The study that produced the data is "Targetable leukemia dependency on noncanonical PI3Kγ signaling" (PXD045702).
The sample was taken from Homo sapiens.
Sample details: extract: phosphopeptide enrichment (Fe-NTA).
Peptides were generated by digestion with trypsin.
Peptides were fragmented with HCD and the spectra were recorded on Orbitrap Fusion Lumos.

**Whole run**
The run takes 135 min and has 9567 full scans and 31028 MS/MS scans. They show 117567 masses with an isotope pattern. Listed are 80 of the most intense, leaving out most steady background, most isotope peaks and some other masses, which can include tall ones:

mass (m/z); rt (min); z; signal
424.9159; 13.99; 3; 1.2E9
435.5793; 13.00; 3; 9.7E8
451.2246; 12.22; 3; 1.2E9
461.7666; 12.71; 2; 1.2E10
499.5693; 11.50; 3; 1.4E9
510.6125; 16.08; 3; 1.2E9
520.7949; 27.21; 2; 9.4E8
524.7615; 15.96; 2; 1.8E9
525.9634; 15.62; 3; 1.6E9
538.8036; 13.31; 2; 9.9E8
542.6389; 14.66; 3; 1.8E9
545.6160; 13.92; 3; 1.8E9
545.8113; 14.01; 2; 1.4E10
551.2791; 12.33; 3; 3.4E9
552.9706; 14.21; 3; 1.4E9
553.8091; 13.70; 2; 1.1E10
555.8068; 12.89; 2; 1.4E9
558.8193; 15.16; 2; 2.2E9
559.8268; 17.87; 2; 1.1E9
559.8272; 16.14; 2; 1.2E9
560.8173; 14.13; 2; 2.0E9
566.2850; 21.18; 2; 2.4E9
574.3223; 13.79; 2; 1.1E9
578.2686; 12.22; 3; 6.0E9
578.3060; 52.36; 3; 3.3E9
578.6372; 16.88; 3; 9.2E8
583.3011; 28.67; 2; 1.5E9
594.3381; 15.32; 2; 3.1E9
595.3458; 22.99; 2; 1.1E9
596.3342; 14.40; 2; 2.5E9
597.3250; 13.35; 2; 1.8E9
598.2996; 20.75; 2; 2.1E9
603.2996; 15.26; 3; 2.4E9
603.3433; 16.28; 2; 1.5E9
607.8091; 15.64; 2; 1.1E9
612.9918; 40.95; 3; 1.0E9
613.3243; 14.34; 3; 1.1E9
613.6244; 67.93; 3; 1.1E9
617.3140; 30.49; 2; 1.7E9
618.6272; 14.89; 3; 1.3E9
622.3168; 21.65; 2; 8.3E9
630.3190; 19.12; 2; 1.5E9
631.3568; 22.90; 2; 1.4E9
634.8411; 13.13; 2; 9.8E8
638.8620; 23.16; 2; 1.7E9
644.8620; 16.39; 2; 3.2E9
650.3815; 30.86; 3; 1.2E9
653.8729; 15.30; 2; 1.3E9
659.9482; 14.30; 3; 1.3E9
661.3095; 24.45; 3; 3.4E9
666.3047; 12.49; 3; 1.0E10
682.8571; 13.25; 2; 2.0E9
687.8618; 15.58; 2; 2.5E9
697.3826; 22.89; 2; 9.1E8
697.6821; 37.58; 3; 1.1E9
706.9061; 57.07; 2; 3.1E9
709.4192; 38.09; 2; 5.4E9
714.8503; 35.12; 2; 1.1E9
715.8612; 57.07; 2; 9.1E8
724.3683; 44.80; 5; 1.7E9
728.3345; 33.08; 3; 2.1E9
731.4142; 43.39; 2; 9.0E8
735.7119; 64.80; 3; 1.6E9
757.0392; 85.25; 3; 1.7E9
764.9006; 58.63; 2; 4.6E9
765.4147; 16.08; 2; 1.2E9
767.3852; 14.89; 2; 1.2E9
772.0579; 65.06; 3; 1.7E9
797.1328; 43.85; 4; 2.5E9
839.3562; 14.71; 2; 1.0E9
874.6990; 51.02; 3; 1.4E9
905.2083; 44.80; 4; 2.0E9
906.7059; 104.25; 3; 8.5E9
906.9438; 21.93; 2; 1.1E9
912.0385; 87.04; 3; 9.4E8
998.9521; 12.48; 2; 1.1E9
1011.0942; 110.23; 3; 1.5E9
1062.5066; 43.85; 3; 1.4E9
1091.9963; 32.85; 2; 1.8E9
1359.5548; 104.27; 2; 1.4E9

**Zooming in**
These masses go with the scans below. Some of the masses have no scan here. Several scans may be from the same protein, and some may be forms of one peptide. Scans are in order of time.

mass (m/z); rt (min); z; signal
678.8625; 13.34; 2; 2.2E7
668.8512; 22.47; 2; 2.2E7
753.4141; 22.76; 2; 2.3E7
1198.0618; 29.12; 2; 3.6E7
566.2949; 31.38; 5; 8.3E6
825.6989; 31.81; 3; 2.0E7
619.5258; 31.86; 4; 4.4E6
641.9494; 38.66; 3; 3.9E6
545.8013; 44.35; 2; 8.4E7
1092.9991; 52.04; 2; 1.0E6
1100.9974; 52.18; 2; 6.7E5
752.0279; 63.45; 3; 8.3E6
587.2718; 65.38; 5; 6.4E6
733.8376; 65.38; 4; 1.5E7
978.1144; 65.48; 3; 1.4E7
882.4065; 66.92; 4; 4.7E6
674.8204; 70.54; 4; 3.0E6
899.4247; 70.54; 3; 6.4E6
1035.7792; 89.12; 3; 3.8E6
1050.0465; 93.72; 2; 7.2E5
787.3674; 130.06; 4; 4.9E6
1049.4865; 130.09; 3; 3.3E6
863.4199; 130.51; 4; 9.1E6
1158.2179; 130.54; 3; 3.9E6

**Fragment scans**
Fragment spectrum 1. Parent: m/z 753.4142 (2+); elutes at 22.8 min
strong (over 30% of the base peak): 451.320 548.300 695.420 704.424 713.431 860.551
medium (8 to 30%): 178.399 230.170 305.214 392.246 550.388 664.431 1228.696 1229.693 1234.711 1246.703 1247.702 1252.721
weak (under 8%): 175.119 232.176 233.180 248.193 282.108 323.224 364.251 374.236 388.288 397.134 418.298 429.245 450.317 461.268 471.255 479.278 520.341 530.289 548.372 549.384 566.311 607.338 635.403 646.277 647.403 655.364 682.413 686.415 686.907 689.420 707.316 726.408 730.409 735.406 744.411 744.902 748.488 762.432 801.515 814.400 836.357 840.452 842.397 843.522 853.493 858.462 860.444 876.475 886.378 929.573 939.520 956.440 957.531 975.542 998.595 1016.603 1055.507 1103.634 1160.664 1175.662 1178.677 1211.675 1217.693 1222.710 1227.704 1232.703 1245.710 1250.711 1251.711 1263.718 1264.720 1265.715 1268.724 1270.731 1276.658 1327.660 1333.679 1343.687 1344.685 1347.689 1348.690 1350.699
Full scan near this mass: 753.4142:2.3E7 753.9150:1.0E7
Best match: (tmtpro)-SSS(ph)PVNVK(tmtpro)
Certainty: secure
From: Heterogeneous nuclear ribonucleoprotein U (HNRNPU, Q00839)
Fragment annotation:
precursor-H3PO4^2: 704.424
y5: 860.551
b3-H3PO4: 548.300
y1: 451.320
y3: 664.431
b1: 392.246
y2: 550.388
cleaved tag: 305.214
precursor-H2O^2: 744.411
b7: 1055.507
b6: 956.440
b7-H3PO4: 957.531
b2: 479.278
y7-H3PO4: 1016.603
b5: 842.397
precursor-NH3^2: 744.902
y6-H3PO4: 929.573
b6-H3PO4: 858.462
b3: 646.277
y5-NH3: 843.522
b2-H2O: 461.268
a1: 364.251
a5: 814.400
y3-NH3: 647.403

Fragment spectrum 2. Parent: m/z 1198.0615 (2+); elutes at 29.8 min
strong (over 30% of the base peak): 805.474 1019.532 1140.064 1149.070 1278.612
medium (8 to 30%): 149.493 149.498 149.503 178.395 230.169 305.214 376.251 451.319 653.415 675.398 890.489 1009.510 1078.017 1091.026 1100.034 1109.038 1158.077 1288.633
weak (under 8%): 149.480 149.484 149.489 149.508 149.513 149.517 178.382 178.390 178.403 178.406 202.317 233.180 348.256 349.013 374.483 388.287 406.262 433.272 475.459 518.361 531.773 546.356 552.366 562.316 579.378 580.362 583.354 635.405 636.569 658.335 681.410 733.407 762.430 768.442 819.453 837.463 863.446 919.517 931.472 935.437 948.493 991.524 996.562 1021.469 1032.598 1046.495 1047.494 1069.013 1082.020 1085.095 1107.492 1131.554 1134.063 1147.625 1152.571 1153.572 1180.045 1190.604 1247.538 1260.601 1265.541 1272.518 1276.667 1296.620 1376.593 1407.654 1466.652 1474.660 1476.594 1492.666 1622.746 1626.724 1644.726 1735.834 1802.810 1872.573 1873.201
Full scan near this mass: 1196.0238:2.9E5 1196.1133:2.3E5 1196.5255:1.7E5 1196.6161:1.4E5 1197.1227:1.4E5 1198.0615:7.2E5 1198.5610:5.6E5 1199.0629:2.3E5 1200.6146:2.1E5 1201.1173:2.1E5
Best match: (tmtpro)-AGLESGAEPGDGDS(ph)DTTK(tmtpro)
Certainty: secure
From: H/ACA ribonucleoprotein complex subunit DKC1 (DKC1, O60832)
Fragment annotation:
precursor-H3PO4^2: 1149.070
b8: 1019.532
y10-H3PO4: 1278.612
y1: 451.319
y7-H3PO4: 1009.510
b1: 376.251
b11: 1288.633
b7: 890.489
cleaved tag: 305.214
b4: 675.398
y3: 653.415
y5-H3PO4: 837.463
b6: 819.453
y5: 935.437
b3: 546.356
y14-H3PO4: 1622.746
y2: 552.366
b2: 433.272
a3: 518.361
b5: 762.430
y11-H3PO4: 1407.654
y10: 1376.593
y4: 768.442
y7: 1107.492
b15-H3PO4: 1644.726
a1: 348.256
y3-H2O: 635.405

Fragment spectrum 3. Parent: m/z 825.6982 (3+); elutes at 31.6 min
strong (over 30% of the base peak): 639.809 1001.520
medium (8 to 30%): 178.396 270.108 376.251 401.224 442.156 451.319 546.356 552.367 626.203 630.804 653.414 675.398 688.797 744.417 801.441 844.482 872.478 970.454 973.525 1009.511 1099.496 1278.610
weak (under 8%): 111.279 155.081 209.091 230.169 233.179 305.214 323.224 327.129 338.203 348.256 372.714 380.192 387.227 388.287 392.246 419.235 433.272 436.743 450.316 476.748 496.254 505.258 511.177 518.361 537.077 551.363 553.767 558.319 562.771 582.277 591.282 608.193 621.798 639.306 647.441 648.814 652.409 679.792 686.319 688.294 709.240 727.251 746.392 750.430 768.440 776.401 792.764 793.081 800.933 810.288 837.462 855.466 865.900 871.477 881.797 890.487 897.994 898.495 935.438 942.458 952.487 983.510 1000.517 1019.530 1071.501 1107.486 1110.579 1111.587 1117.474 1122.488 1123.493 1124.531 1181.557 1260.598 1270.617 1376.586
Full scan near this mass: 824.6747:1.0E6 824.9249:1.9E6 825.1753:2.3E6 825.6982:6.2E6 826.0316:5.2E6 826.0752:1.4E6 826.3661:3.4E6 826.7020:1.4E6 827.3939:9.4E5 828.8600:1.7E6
Relative to scan 2, the neutral mass is about 79.96 Da heavier. The peaks in common include that scan's b4, y1, y2, y3, y4, y5, y7 and y10. Shifted by that mass: that scan's b7 to 970.454, b8 to 1099.496.
Best match: (tmtpro)-AGLES(ph)GAEPGDGDS(ph)DTTK(tmtpro)
Certainty: secure
From: H/ACA ribonucleoprotein complex subunit DKC1 (DKC1, O60832)
Fragment annotation:
y10-H3PO4^2: 639.809
b8-H3PO4: 1001.520
y1: 451.319
b8: 1099.496
y2: 552.367
y10^2: 688.797
b7-H3PO4: 872.478
y3: 653.414
b3: 546.356
y10-H3PO4: 1278.610
b6-H3PO4: 801.441
b4: 675.398
internal PGDGD: 442.156
y7-H3PO4: 1009.511
b1: 376.251
b5-H3PO4: 744.417
b7: 970.454
internal PGD: 270.108
y5-H3PO4: 837.462
y4: 768.440
b2: 433.272
y6-H3PO4: 952.487
internal PGDG: 327.129
y9-H3PO4: 1181.557
cleaved tag: 305.214
y10-H2O^2: 679.792
y8-H3PO4^2: 562.771
a8: 1071.501
a3: 518.361
y5: 935.438
y8-H3PO4: 1124.531
y7: 1107.486
y5-H3PO4^2: 419.235
y7-H3PO4^2: 505.258
a7: 942.458
b11-H3PO4: 1270.617
internal PG: 155.081
y9-H3PO4^2: 591.282
y4-H2O: 750.430
a1: 348.256
y6-H3PO4^2: 476.748
y10: 1376.586

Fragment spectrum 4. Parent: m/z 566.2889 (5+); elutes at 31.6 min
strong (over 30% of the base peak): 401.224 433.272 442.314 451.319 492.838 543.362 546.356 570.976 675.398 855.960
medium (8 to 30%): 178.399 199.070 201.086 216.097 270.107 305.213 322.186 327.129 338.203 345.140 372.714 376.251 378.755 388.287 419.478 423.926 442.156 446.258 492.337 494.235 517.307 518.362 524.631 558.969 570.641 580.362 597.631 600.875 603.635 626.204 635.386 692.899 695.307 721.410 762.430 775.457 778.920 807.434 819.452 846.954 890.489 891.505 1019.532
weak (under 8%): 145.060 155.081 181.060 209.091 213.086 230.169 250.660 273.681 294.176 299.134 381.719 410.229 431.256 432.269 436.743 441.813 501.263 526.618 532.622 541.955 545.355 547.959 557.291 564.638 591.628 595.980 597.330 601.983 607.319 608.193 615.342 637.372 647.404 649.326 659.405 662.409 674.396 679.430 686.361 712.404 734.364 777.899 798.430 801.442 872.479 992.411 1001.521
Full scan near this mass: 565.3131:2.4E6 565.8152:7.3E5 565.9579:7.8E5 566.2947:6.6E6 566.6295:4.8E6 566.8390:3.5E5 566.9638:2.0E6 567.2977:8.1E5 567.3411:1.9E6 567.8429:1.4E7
Against scan 3, the neutral mass is about 352.34 Da heavier. Recurring here: scan 3's b1, b2, b3, b4 and y1.
Best match: (tmtpro)-AGLESGAEPGDGDS(ph)DTTK(tmtpro)K(tmtpro)
Certainty: secure
From: H/ACA ribonucleoprotein complex subunit DKC1 (DKC1, O60832)
Fragment annotation:
b3: 546.356
b2: 433.272
y1: 451.319
y3^2: 492.838
b4: 675.398
y2^2: 442.314
y4^2: 543.362
y11-H3PO4^2: 855.960
b6: 819.452
b8: 1019.532
y8-H3PO4^2: 721.410
y10-H3PO4^2: 807.434
y11^3: 603.635
internal PGD: 270.107
cleaved tag: 305.213
b7: 890.489
a3: 518.362
y7-H3PO4^2: 692.899
internal PGDGD: 442.156
internal SGA: 216.097
internal AE: 201.086
b5: 762.430
y5^2: 600.875
b1: 376.251
y6-H3PO4^2: 635.386
internal ESGA: 345.140
y9-H3PO4^2: 778.920
internal PGDG: 327.129
internal SG: 145.060
b8-H2O: 1001.521
internal PG: 155.081
b7-H2O: 872.479
a4: 647.404
b6-H2O: 801.442

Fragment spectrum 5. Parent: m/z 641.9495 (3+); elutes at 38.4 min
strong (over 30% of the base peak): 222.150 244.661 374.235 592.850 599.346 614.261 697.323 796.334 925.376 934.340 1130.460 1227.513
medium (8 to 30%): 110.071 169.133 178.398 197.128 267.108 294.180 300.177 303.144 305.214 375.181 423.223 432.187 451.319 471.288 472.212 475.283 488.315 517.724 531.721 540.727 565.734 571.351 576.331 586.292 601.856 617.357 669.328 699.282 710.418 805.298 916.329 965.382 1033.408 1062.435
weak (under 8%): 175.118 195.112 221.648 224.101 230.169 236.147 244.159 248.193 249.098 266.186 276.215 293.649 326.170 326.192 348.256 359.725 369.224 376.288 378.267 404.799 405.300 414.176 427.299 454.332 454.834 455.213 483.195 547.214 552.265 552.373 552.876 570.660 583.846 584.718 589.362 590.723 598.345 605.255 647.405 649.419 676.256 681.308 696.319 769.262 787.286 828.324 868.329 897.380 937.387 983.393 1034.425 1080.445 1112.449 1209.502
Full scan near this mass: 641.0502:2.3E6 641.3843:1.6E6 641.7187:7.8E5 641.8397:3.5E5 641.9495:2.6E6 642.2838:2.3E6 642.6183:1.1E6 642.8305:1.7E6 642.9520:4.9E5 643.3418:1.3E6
Best match: (tmtpro)-S(ph)PQPPVEEEDEHF
Certainty: secure
From: Heterogeneous nuclear ribonucleoprotein U (HNRNPU, Q00839)
Fragment annotation:
y10^2: 614.261
b3-H3PO4: 599.346
b3: 697.323
y9: 1130.460
y10: 1227.513
y7: 934.340
y2: 303.144
Imm-H: 110.071
y9^2: 565.734
y8: 1033.408
a3: 669.328
y3: 432.187
y6: 805.298
y7-H2O: 916.329
internal PPVE: 423.223
b2-H3PO4: 471.288
internal PVEEED: 699.282
internal PPV: 294.180
cleaved tag: 305.214
b1: 472.212
y5: 676.256
y9-H2O: 1112.449
y3-H2O: 414.176
y4: 547.214
internal PPVEEE: 681.308
y10-H2O: 1209.502
internal PVE: 326.170
y10-H2O^2: 605.255
internal PPVEE: 552.265
y6-H2O: 787.286
internal PVEE: 455.213

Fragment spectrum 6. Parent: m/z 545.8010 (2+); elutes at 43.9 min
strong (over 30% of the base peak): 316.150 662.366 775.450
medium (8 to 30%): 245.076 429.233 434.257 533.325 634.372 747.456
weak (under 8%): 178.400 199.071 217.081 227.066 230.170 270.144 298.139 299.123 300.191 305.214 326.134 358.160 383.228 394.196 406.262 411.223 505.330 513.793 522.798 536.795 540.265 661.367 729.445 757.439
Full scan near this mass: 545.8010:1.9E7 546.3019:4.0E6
Best match: (tmtpro)-EVELVS(-h2o)E
Certainty: probable
Lower-ranked matches: (tmtpro)-EVELVSE(-h2o) (outside chance)
Same sequence; the site is what is uncertain.
From: H/ACA ribonucleoprotein complex subunit DKC1 (DKC1, O60832)
Fragment annotation, assuming the first:
b3: 662.366
y3: 316.150
b4: 775.450
b2: 533.325
b1: 434.257
a3: 634.372
y4: 429.233
a4: 747.456
precursor-H2O^2: 536.795
y2: 217.081
y3-H2O: 298.139
a2: 505.330
y2-H2O: 199.071
b4-H2O: 757.439
a1: 406.262
y4-H2O: 411.223
cleaved tag: 305.214
y5-H2O: 540.265

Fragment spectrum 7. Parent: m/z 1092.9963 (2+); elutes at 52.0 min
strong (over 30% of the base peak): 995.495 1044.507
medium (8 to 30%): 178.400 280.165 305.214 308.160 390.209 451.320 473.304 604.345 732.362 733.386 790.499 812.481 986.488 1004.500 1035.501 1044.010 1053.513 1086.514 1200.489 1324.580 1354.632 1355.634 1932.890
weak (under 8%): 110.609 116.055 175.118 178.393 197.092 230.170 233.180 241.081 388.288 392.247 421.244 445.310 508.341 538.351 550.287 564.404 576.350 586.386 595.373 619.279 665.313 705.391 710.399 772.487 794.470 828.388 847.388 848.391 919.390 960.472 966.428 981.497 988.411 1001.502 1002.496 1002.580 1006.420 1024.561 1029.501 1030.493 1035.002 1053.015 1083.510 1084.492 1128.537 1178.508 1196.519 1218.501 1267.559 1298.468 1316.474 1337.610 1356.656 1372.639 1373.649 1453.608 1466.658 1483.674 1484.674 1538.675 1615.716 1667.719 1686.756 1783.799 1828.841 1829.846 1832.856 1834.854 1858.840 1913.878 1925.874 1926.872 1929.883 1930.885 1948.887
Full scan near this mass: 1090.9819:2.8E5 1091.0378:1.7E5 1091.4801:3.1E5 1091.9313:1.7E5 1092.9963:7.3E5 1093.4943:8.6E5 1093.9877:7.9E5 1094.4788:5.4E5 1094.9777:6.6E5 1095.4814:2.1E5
Best match: (tmtpro)-PAMEPGNGS(ph)LDLGGDSAGR
Certainty: secure
From: Heterogeneous nuclear ribonucleoprotein U (HNRNPU, Q00839)
Fragment annotation:
b4: 733.386
y15-H3PO4 iso1: 1355.634
y8: 732.362
y4: 390.209
precursor-H3PO4^2: 1044.010
y15-H3PO4: 1354.632
b3: 604.345
b2: 473.304
cleaved tag: 305.214
y12-H3PO4: 1086.514
y7: 619.279
y16-H3PO4 iso1: 1484.674
a4: 705.391
y10: 960.472
y16-H3PO4: 1483.674
a3: 576.350
y1: 175.118
a2: 445.310
b7: 1001.502
precursor-NH3^2: 1084.492
y9: 847.388
y11-H3PO4: 1029.501

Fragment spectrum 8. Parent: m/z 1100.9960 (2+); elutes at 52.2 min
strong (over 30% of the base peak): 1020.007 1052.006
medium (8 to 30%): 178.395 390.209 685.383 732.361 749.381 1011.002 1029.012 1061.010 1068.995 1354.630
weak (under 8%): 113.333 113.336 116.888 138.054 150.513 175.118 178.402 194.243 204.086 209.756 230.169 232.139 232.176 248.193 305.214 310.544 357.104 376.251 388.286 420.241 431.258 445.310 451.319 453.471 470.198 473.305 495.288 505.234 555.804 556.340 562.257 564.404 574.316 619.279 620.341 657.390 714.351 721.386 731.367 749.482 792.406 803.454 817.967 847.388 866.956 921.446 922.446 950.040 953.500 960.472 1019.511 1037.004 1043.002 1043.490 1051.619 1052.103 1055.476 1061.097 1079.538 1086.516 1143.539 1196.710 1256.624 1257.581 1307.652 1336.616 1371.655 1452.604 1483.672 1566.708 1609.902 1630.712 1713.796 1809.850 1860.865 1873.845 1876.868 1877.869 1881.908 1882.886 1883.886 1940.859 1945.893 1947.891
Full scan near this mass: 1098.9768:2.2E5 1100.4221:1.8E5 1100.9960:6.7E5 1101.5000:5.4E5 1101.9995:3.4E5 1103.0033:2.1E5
Relative to scan 7, the neutral mass is about 16.00 Da heavier. The peaks in common include that scan's b2, y1, y4, y7, y8, y9 and y10. Shifted by that mass: scan 7's b3 to 620.341, b4 to 749.381.
Best match: (tmtpro)-PAM(ox)EPGNGS(ph)LDLGGDSAGR
Certainty: secure
From: Heterogeneous nuclear ribonucleoprotein U (HNRNPU, Q00839)
Fragment annotation:
precursor-H3PO4^2: 1052.006
y8: 732.361
y4: 390.209
b4-CH4SO: 685.383
b4: 749.381
precursor-CH4SO^2: 1068.995
b2: 473.305
cleaved tag: 305.214
y7: 619.279
y10: 960.472
b3-CH4SO: 556.340
y1: 175.118
y9: 847.388
b3: 620.341
y16-H3PO4: 1483.672
y15: 1452.604
b11-H3PO4: 1371.655
a4: 721.386
y14-H3PO4: 1257.581
y12-H3PO4: 1086.516
a2: 445.310
b10-H3PO4: 1256.624
y8-H2O: 714.351
b7-CH4SO: 953.500
y17-H3PO4: 1630.712
y2: 232.139
y5: 505.234
y6: 562.257
b9-H3PO4: 1143.539
b15-H3PO4: 1713.796
b4-H2O: 731.367

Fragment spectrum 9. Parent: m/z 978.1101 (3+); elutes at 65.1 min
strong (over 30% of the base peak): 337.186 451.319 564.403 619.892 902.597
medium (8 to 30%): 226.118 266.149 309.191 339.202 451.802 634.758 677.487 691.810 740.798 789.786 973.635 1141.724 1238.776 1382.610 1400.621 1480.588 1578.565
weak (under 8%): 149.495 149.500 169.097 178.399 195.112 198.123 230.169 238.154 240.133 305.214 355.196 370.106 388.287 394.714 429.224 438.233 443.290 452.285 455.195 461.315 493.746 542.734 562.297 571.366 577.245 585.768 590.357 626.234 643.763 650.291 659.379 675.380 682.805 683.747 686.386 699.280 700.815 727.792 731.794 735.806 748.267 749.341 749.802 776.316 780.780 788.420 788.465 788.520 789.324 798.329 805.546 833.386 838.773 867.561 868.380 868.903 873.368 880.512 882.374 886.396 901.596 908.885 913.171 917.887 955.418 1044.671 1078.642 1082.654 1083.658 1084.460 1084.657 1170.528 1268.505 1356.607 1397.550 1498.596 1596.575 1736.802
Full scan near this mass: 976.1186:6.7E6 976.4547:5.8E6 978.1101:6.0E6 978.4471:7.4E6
Best match: (tmtpro)-RES(ph)ES(ph)ES(ph)DETPPAAPQLIK(tmtpro)
Certainty: probable
From: H/ACA ribonucleoprotein complex subunit DKC1 (DKC1, O60832)
Fragment annotation:
y5: 902.597
y9^2: 619.892
y1: 451.319
internal PPAA: 337.186
y2: 564.403
y3: 677.487
y9: 1238.776
internal PPA: 266.149
y6: 973.635
y8: 1141.724
internal PQ: 226.118
y5^2: 451.802
internal PQL: 339.202
b3-H3PO4: 659.379
b6-H3PO4^2: 542.734
b8-H3PO4^2: 683.747
b4-H3PO4: 788.420
b1: 461.315
y4: 805.546
b4-H3PO4^2: 394.714
internal PAA: 240.133
y7: 1044.671
b4: 886.396
internal PA: 169.097
y8^2: 571.366
b2: 590.357
b6-H3PO4: 1084.460
internal PP: 195.112
b5-H3PO4: 955.418
y5-NH3^2: 443.290
b9-H3PO4^2: 748.267
b10-H3PO4: 1596.575
internal PPAAPQ: 562.297
b10-H2O^2: 838.773
internal PQLI: 452.285
cleaved tag: 305.214
y4-NH3: 788.520
internal PQ-CO: 198.123
b4-H2O: 868.380
b7-H3PO4^2: 626.234

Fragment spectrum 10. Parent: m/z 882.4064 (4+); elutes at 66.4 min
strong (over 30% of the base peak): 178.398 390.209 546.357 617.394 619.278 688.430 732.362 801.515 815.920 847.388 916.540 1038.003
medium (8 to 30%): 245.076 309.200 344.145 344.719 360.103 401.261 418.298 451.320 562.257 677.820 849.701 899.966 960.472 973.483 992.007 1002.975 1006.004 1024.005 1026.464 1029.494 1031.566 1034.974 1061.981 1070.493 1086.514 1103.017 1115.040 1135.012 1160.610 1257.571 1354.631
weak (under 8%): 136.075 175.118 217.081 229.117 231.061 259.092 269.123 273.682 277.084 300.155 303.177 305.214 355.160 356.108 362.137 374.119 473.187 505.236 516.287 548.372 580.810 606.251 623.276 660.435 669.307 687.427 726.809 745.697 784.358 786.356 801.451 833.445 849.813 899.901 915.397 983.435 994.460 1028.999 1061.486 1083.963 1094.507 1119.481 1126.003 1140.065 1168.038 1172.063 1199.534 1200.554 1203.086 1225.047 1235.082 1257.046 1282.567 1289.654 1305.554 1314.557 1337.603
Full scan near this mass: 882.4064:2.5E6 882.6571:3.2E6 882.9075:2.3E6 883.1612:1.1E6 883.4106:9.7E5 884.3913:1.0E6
Compared with scan 8, the neutral mass is about 1325.62 Da heavier. Shared peaks include scan 8's y1, y4, y5, y6, y7, y8, y9 and y10.
Best match: (tmtpro)-LQAALDDEEAGGRPAM(ox)EPGNGS(ph)LDLGGDSAGR
Certainty: secure
From: Heterogeneous nuclear ribonucleoprotein U (HNRNPU, Q00839)
Fragment annotation:
b4: 688.430
y7: 619.278
b3: 617.394
b17^2: 1038.003
y8: 732.362
y9: 847.388
b2: 546.357
b13^2: 815.920
b5: 801.515
b6: 916.540
y4: 390.209
b7: 1031.566
y23-H3PO4^2: 1070.493
b1: 418.298
y22-H3PO4^2: 1034.974
y15-H3PO4^2: 677.820
y6: 562.257
y11-H3PO4: 1029.494
y15-H3PO4: 1354.631
y10: 960.472
internal DE: 245.076
y24-H3PO4^2: 1135.012
b16^2: 973.483
y14-H3PO4: 1257.571
b15^2: 899.966
internal DDE: 360.103
internal LDD: 344.145
b19^2: 1115.040
b8: 1160.610
y23^2: 1119.481
y1: 175.118
y22^2: 1083.963
b20^2: 1172.063
internal DEE: 374.119
y15^2: 726.809
internal EE: 259.092
cleaved tag: 305.214
b9: 1289.654
internal DE-CO: 217.081
internal LD: 229.117
internal DD: 231.061
internal PGN: 269.123
y27-H3PO4^2: 1314.557
y26-H3PO4^2: 1257.046
b22-H3PO4^2: 1235.082
b17-H2O^2: 1028.999
y19-H3PO4^2: 899.901
y3: 303.177
internal LDDE: 473.187
internal DEE-H2O: 356.108
y25-H3PO4^2: 1199.534
internal ALD: 300.155
internal M(ox)E: 277.084
y5: 505.236
a4: 660.435

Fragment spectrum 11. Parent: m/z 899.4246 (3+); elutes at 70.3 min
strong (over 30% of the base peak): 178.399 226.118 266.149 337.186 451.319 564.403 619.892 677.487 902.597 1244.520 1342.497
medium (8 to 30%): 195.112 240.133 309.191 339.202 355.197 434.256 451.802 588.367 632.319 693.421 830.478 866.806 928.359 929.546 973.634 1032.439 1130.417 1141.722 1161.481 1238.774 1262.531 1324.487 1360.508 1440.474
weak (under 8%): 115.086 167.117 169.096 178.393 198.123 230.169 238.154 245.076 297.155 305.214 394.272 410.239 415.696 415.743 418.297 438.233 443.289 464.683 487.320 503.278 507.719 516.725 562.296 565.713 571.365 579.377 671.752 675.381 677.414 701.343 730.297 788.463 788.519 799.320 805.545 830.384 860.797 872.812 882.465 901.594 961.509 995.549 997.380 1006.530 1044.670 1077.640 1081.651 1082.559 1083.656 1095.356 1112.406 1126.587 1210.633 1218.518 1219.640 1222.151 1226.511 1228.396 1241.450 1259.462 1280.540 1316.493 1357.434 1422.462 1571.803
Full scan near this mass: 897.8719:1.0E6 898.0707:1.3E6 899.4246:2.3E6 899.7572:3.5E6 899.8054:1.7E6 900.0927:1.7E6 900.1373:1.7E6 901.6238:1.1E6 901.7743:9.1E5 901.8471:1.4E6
Relative to scan 9, the neutral mass is about 236.06 Da lighter. Recurring here: that scan's y5, y5^2, y6, y7, y8, y8^2, y9 and y9^2.
Best match: (tmtpro)-ES(ph)ES(ph)ESDETPPAAPQLIK(tmtpro)
Certainty: secure
From: H/ACA ribonucleoprotein complex subunit DKC1 (DKC1, O60832)
Fragment annotation:
y5: 902.597
y9^2: 619.892
y1: 451.319
internal PPAA: 337.186
y3: 677.487
y2: 564.403
internal PQ: 226.118
internal PPA: 266.149
y5^2: 451.802
b9-H2O: 1440.474
internal PQL: 339.202
b1: 434.256
b5-H3PO4: 928.359
y9: 1238.774
b9-H3PO4: 1360.508
y6: 973.634
y8: 1141.722
internal PP: 195.112
b7-H3PO4: 1130.417
b3-H3PO4: 632.319
internal PAA: 240.133
b2-H3PO4: 503.278
y4: 805.545
cleaved tag: 305.214
internal PA: 169.096
b8-H3PO4: 1259.462
y8^2: 571.365
b7: 1228.396
b4-H3PO4: 799.320
internal PQ-CO: 198.123
b8: 1357.434
y6^2: 487.320
internal PPAAPQ: 562.296
y5-NH3^2: 443.289
b3: 730.297
internal APQL: 410.239
y4-NH3: 788.519
y7: 1044.670
internal DE: 245.076
b6-H2O: 1095.356
internal PP-CO: 167.117
internal APQ: 297.155

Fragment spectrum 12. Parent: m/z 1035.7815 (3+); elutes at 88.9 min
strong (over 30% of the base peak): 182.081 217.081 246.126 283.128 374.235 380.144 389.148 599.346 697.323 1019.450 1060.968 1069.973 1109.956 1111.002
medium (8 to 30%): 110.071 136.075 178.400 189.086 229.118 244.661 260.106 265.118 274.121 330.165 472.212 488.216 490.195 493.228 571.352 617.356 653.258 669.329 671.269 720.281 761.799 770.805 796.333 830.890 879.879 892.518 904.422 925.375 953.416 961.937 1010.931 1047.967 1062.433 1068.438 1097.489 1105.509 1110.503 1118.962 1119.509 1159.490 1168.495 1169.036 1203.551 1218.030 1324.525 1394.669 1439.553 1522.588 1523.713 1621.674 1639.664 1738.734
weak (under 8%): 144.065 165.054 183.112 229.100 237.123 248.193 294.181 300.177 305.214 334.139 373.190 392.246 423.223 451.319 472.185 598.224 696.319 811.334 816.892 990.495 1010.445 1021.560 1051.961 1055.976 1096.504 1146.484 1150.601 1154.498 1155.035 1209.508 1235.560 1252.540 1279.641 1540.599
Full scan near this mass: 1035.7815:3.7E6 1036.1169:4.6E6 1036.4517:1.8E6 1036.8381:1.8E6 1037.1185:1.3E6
Best match: (tmtpro)-S(ph)PQPPVEEEDEHFDDTVVC(cam)LDTY
Certainty: secure
From: Heterogeneous nuclear ribonucleoprotein U (HNRNPU, Q00839)
Fragment annotation:
b3: 697.323
b3-H3PO4: 599.346
internal C(cam)L-CO: 246.126
internal C(cam)LD: 389.148
y2: 283.128
b16-H2O^2: 1109.956
b15-H3PO4^2: 1019.450
b16-H3PO4^2: 1069.973
internal DT: 217.081
y1: 182.081
y3-H2O: 380.144
internal C(cam)L: 274.121
internal VC(cam): 260.106
b14-H3PO4^2: 961.937
b12-H3PO4^2: 830.890
b17-H3PO4^2: 1119.509
b15^2: 1068.438
b18-H3PO4^2: 1169.036
b17-H2O^2: 1159.490
internal C(cam)LDT: 490.195
b16^2: 1118.962
b11-H3PO4: 1523.713
b13-H3PO4^2: 904.422
internal DT-CO: 189.086
b14^2: 1010.931
Imm-H: 110.071
y5-H2O: 653.258
a3: 669.329
internal LDT: 330.165
y2-H2O: 265.118
b1: 472.212
b13^2: 953.416
b18^2: 1218.030
Imm-Y: 136.075
internal VE: 229.118
b10-H3PO4: 1394.669
y4-H2O: 493.228
b12^2: 879.879
b17^2: 1168.495
internal VC(cam)LD: 488.216
b6-H3PO4: 892.518
y5: 671.269
b7-H3PO4: 1021.560
internal PPVE: 423.223
b8-H3PO4: 1150.601
cleaved tag: 305.214
internal VC(cam)L: 373.190
b6: 990.495
internal PPV: 294.181
b18-NH3^2: 1209.508
b9-H3PO4: 1279.641

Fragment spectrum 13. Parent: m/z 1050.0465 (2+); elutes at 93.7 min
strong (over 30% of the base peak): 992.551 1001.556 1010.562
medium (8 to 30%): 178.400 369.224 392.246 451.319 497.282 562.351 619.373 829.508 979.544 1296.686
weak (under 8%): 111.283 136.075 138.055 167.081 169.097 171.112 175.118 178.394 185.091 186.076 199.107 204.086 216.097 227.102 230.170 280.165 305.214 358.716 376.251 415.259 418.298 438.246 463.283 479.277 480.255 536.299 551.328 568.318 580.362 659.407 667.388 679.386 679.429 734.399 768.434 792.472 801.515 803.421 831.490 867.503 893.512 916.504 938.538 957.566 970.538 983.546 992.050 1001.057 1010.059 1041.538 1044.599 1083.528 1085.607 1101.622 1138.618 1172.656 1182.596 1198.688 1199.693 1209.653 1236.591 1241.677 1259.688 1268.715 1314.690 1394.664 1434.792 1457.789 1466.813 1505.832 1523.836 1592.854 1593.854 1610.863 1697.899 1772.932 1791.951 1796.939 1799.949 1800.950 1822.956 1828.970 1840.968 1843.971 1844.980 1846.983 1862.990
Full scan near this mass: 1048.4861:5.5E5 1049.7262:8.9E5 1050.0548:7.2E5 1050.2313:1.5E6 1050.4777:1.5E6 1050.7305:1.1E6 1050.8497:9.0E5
Best match: (tmtpro)-SSGPTS(ph)LFAVTVAPPGAR
Certainty: probable
From: Heterogeneous nuclear ribonucleoprotein U (HNRNPU, Q00839)
Fragment annotation:
y5: 497.282
b1: 392.246
y1: 175.118
b3: 536.299
precursor-H3PO4^2: 1001.057
y8: 768.434
y6: 568.318
cleaved tag: 305.214
y5-NH3: 480.255
b2: 479.277
y10: 938.538
y11: 1085.607
b6-H3PO4: 803.421
precursor-NH3^2: 1041.538
y9: 867.503
b7-H3PO4: 916.504
y7: 667.388
b5: 734.399
y12: 1198.688

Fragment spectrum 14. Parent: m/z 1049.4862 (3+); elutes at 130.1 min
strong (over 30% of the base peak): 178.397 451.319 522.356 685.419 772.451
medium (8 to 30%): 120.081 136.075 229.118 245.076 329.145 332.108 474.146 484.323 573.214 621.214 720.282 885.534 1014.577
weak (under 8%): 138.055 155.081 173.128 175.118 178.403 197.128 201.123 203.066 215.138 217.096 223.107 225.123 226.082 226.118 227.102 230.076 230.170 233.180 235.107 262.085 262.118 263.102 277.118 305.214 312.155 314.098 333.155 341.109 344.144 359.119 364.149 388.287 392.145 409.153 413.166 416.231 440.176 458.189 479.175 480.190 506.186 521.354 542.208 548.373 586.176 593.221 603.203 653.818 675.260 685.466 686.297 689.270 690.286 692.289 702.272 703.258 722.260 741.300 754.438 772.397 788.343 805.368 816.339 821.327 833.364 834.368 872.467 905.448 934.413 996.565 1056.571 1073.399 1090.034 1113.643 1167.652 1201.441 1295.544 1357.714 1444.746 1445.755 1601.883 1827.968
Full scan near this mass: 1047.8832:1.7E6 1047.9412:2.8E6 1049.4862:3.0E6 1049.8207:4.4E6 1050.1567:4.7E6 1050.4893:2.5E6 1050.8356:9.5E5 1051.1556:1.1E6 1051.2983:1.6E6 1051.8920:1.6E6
Best match: FDENDVITC(cam)FANFESDEVELSYAK(tmtpro)
Certainty: secure
From: Heterogeneous nuclear ribonucleoprotein U (HNRNPU, Q00839)
Fragment annotation:
y2: 522.356
y1: 451.319
y4: 772.451
y3: 685.419
y5: 885.534
y6: 1014.577
b5: 621.214
internal DE: 245.076
b6: 720.282
Imm-F: 120.081
internal NDV: 329.145
internal DEND: 474.146
internal EV: 229.118
Imm-Y: 136.075
internal ESD: 332.108
b2: 263.102
internal DEN: 359.119
b6-NH3: 703.258
y6-H2O: 996.565
internal LS: 201.123
cleaved tag: 305.214
b6-H2O: 702.272
internal SD: 203.066
internal ENDV: 458.189
a6: 692.289
b3: 392.145
b7 iso1: 834.368
internal ESD-H2O: 314.098
b5-H2O: 603.203
internal NF: 262.118
internal IT: 215.138
b7: 833.364
internal TC(cam): 262.085
y10 iso1: 1445.755
y7: 1113.643
internal IT-H2O: 197.128
b8: 934.413
y10: 1444.746
internal TC(cam)FA: 480.190
y4-H2O: 754.438
internal DEV: 344.144
internal FAN: 333.155
internal TC(cam)F: 409.153
a5: 593.221
b4: 506.186
internal ND: 230.076
a3: 364.149
b7-NH3: 816.339
a7: 805.368
internal FE: 277.118
internal DEN-H2O: 341.109
a2: 235.107
internal LS-CO: 173.128
internal FESD: 479.175
y9: 1357.714

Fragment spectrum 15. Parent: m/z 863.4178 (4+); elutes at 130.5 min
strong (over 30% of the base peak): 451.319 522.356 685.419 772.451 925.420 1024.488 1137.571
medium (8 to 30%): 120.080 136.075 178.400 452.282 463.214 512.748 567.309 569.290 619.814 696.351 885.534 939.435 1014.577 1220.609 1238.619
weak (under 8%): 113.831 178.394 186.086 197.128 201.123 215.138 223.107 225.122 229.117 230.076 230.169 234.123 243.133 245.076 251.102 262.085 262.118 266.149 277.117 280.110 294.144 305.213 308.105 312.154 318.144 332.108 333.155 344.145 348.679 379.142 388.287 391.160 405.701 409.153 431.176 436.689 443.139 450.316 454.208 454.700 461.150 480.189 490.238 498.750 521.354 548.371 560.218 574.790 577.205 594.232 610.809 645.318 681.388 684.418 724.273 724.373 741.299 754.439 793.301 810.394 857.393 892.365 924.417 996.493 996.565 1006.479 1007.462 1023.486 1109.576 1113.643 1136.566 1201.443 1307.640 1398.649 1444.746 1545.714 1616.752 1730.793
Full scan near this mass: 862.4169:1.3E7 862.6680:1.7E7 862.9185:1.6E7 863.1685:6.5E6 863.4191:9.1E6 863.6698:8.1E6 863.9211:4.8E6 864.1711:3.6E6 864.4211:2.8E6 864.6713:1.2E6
Compared with scan 14, this peptide measures about 304.21 Da heavier. The peaks in common include that scan's y1, y2, y3, y4, y5, y6, y7 and y10. Moved by the same mass: scan 14's b2 to 567.309, b3 to 696.351, b4 to 810.394, b5 to 925.420, b6 to 1024.488.
Best match: (tmtpro)-FDENDVITC(cam)FANFESDEVELSYAK(tmtpro)
Certainty: secure
From: Heterogeneous nuclear ribonucleoprotein U (HNRNPU, Q00839)
Fragment annotation:
b5: 925.420
y2: 522.356
b6: 1024.488
y1: 451.319
y4: 772.451
b7: 1137.571
y3: 685.419
Imm-Y: 136.075
y5: 885.534
y6: 1014.577
b2: 567.309
b3: 696.351
b8: 1238.619
Imm-F: 120.080
b8-H2O: 1220.609
b1: 452.282
internal TC(cam): 262.085
internal SY-CO: 223.107
internal ESD: 332.108
internal IT: 215.138
cleaved tag: 305.213
b4: 810.394
b9: 1398.649
internal DE: 245.076
internal FAN: 333.155
y10: 1444.746
internal TC(cam)F: 409.153
internal ND: 230.076
internal EV: 229.117
internal C(cam)F-CO: 280.110
b11: 1616.752
internal EL-H2O: 225.122
internal C(cam)FA: 379.142
y4-H2O: 754.439
internal NF: 262.118
b10: 1545.714
y7: 1113.643
internal NFE: 391.160
internal TC(cam)FA: 480.189
internal IT-H2O: 197.128
a6: 996.493
internal SY: 251.102
y6-H2O: 996.565
a7: 1109.576
internal LS: 201.123
internal C(cam)F: 308.105
b12: 1730.793
internal FE: 277.117
internal ESDE: 461.150
internal EL: 243.133
b6-H2O: 1006.479
internal DEV: 344.145
b6-NH3: 1007.462
internal NF-CO: 234.123
internal SDEV: 431.176
internal AN: 186.086

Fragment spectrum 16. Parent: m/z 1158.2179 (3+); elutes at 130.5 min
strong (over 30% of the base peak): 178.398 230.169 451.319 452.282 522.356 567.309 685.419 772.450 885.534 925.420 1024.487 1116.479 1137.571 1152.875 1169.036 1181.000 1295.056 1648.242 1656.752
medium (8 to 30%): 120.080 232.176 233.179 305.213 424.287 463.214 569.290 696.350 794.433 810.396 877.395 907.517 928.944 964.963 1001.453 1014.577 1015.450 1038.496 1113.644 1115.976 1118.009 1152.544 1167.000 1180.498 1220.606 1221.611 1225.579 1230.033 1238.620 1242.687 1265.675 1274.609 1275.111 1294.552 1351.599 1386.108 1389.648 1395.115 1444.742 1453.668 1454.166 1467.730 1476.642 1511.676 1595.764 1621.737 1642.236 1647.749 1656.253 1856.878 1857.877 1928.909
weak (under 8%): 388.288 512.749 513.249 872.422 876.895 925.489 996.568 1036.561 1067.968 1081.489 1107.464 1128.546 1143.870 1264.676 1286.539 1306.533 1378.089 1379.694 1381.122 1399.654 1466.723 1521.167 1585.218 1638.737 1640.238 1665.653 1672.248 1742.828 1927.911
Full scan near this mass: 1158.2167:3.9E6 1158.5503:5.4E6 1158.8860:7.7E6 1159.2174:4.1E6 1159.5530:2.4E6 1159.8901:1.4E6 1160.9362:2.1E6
Relative to scan 15, this peptide measures about 21.99 Da heavier. The peaks in common include that scan's b8, y1, y2, y3, y4, y5, y6 and y7. Moved by the same mass: that scan's y10 to 1466.723.
Best match: (tmtpro)-FDENDVITC(cam)FANFESDEVELSYAK(tmtpro), carrying a sodium ion in place of a proton (+21.982 Da) at an undetermined site
Certainty: probable
From: Heterogeneous nuclear ribonucleoprotein U (HNRNPU, Q00839)
Fragment annotation:
b5: 925.420
y1: 451.319
precursor-NH3^3 iso1: 1152.875
b6: 1024.487
b2: 567.309
y2: 522.356
y4: 772.450
b7: 1137.571
y3: 685.419
y5: 885.534
b1: 452.282
y19^2 iso1: 1275.111
precursor-NH3^3: 1152.544
b3: 696.350
y22^2 iso1: 1454.166
y6: 1014.577
y8: 1242.687
cleaved tag: 305.213
y13 iso1: 1857.877
y7: 1113.644
y11: 1595.764
a1: 424.287
b4: 810.396
y14 iso1: 1928.909
y19^2: 1274.609
b8: 1238.620
y13^2: 928.944
y13: 1856.878
y22^2: 1453.668
b8-H2O iso1: 1221.611
b8-H2O: 1220.606
Imm-F: 120.080
y16^2: 1118.009
y10: 1466.723
y9: 1379.694
y12: 1742.828
y14: 1927.911
y6-H2O: 996.568

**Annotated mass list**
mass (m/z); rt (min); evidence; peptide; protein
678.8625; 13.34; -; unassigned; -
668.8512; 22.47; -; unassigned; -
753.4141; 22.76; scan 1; (tmtpro)-SSS(ph)PVNVK(tmtpro); HNRNPU
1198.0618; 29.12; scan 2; (tmtpro)-AGLESGAEPGDGDS(ph)DTTK(tmtpro); DKC1
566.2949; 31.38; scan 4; (tmtpro)-AGLESGAEPGDGDS(ph)DTTK(tmtpro)K(tmtpro); DKC1
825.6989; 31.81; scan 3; (tmtpro)-AGLES(ph)GAEPGDGDS(ph)DTTK(tmtpro); DKC1
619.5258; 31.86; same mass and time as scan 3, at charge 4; (tmtpro)-AGLES(ph)GAEPGDGDS(ph)DTTK(tmtpro); DKC1
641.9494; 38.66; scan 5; (tmtpro)-S(ph)PQPPVEEEDEHF; HNRNPU
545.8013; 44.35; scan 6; (tmtpro)-EVELVS(-h2o)E (site uncertain); DKC1
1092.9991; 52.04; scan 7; (tmtpro)-PAMEPGNGS(ph)LDLGGDSAGR; HNRNPU
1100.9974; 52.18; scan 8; (tmtpro)-PAM(ox)EPGNGS(ph)LDLGGDSAGR; HNRNPU
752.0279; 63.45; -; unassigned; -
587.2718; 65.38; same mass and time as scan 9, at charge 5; (tmtpro)-RES(ph)ES(ph)ES(ph)DETPPAAPQLIK(tmtpro); DKC1
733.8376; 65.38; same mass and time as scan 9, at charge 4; (tmtpro)-RES(ph)ES(ph)ES(ph)DETPPAAPQLIK(tmtpro); DKC1
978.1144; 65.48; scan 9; (tmtpro)-RES(ph)ES(ph)ES(ph)DETPPAAPQLIK(tmtpro); DKC1
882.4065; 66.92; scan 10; (tmtpro)-LQAALDDEEAGGRPAM(ox)EPGNGS(ph)LDLGGDSAGR; HNRNPU
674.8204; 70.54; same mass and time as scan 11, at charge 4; (tmtpro)-ES(ph)ES(ph)ESDETPPAAPQLIK(tmtpro); DKC1
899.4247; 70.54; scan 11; (tmtpro)-ES(ph)ES(ph)ESDETPPAAPQLIK(tmtpro); DKC1
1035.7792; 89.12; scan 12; (tmtpro)-S(ph)PQPPVEEEDEHFDDTVVC(cam)LDTY; HNRNPU
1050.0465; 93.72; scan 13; (tmtpro)-SSGPTS(ph)LFAVTVAPPGAR; HNRNPU
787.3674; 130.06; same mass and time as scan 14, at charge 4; FDENDVITC(cam)FANFESDEVELSYAK(tmtpro); HNRNPU
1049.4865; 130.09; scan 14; FDENDVITC(cam)FANFESDEVELSYAK(tmtpro); HNRNPU
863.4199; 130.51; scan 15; (tmtpro)-FDENDVITC(cam)FANFESDEVELSYAK(tmtpro); HNRNPU
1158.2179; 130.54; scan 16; (tmtpro)-FDENDVITC(cam)FANFESDEVELSYAK(tmtpro) plus a sodium ion in place of a proton (+21.982 Da), site not determined; HNRNPU

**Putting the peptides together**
- Scans 1, 5, 7, 8, 10, 12, 13, 14, 15 and 16: 7 peptides of Heterogeneous nuclear ribonucleoprotein U (HNRNPU, Q00839). These scans cover residues 2-9, 38-69, 187-204, 271-293 and 400-423 of its 825 residues.
- Scans 2, 3, 4, 6, 9 and 11: 5 peptides of H/ACA ribonucleoprotein complex subunit DKC1 (DKC1, O60832). These scans cover residues 449-467, 481-499 and 508-514 of its 514 residues.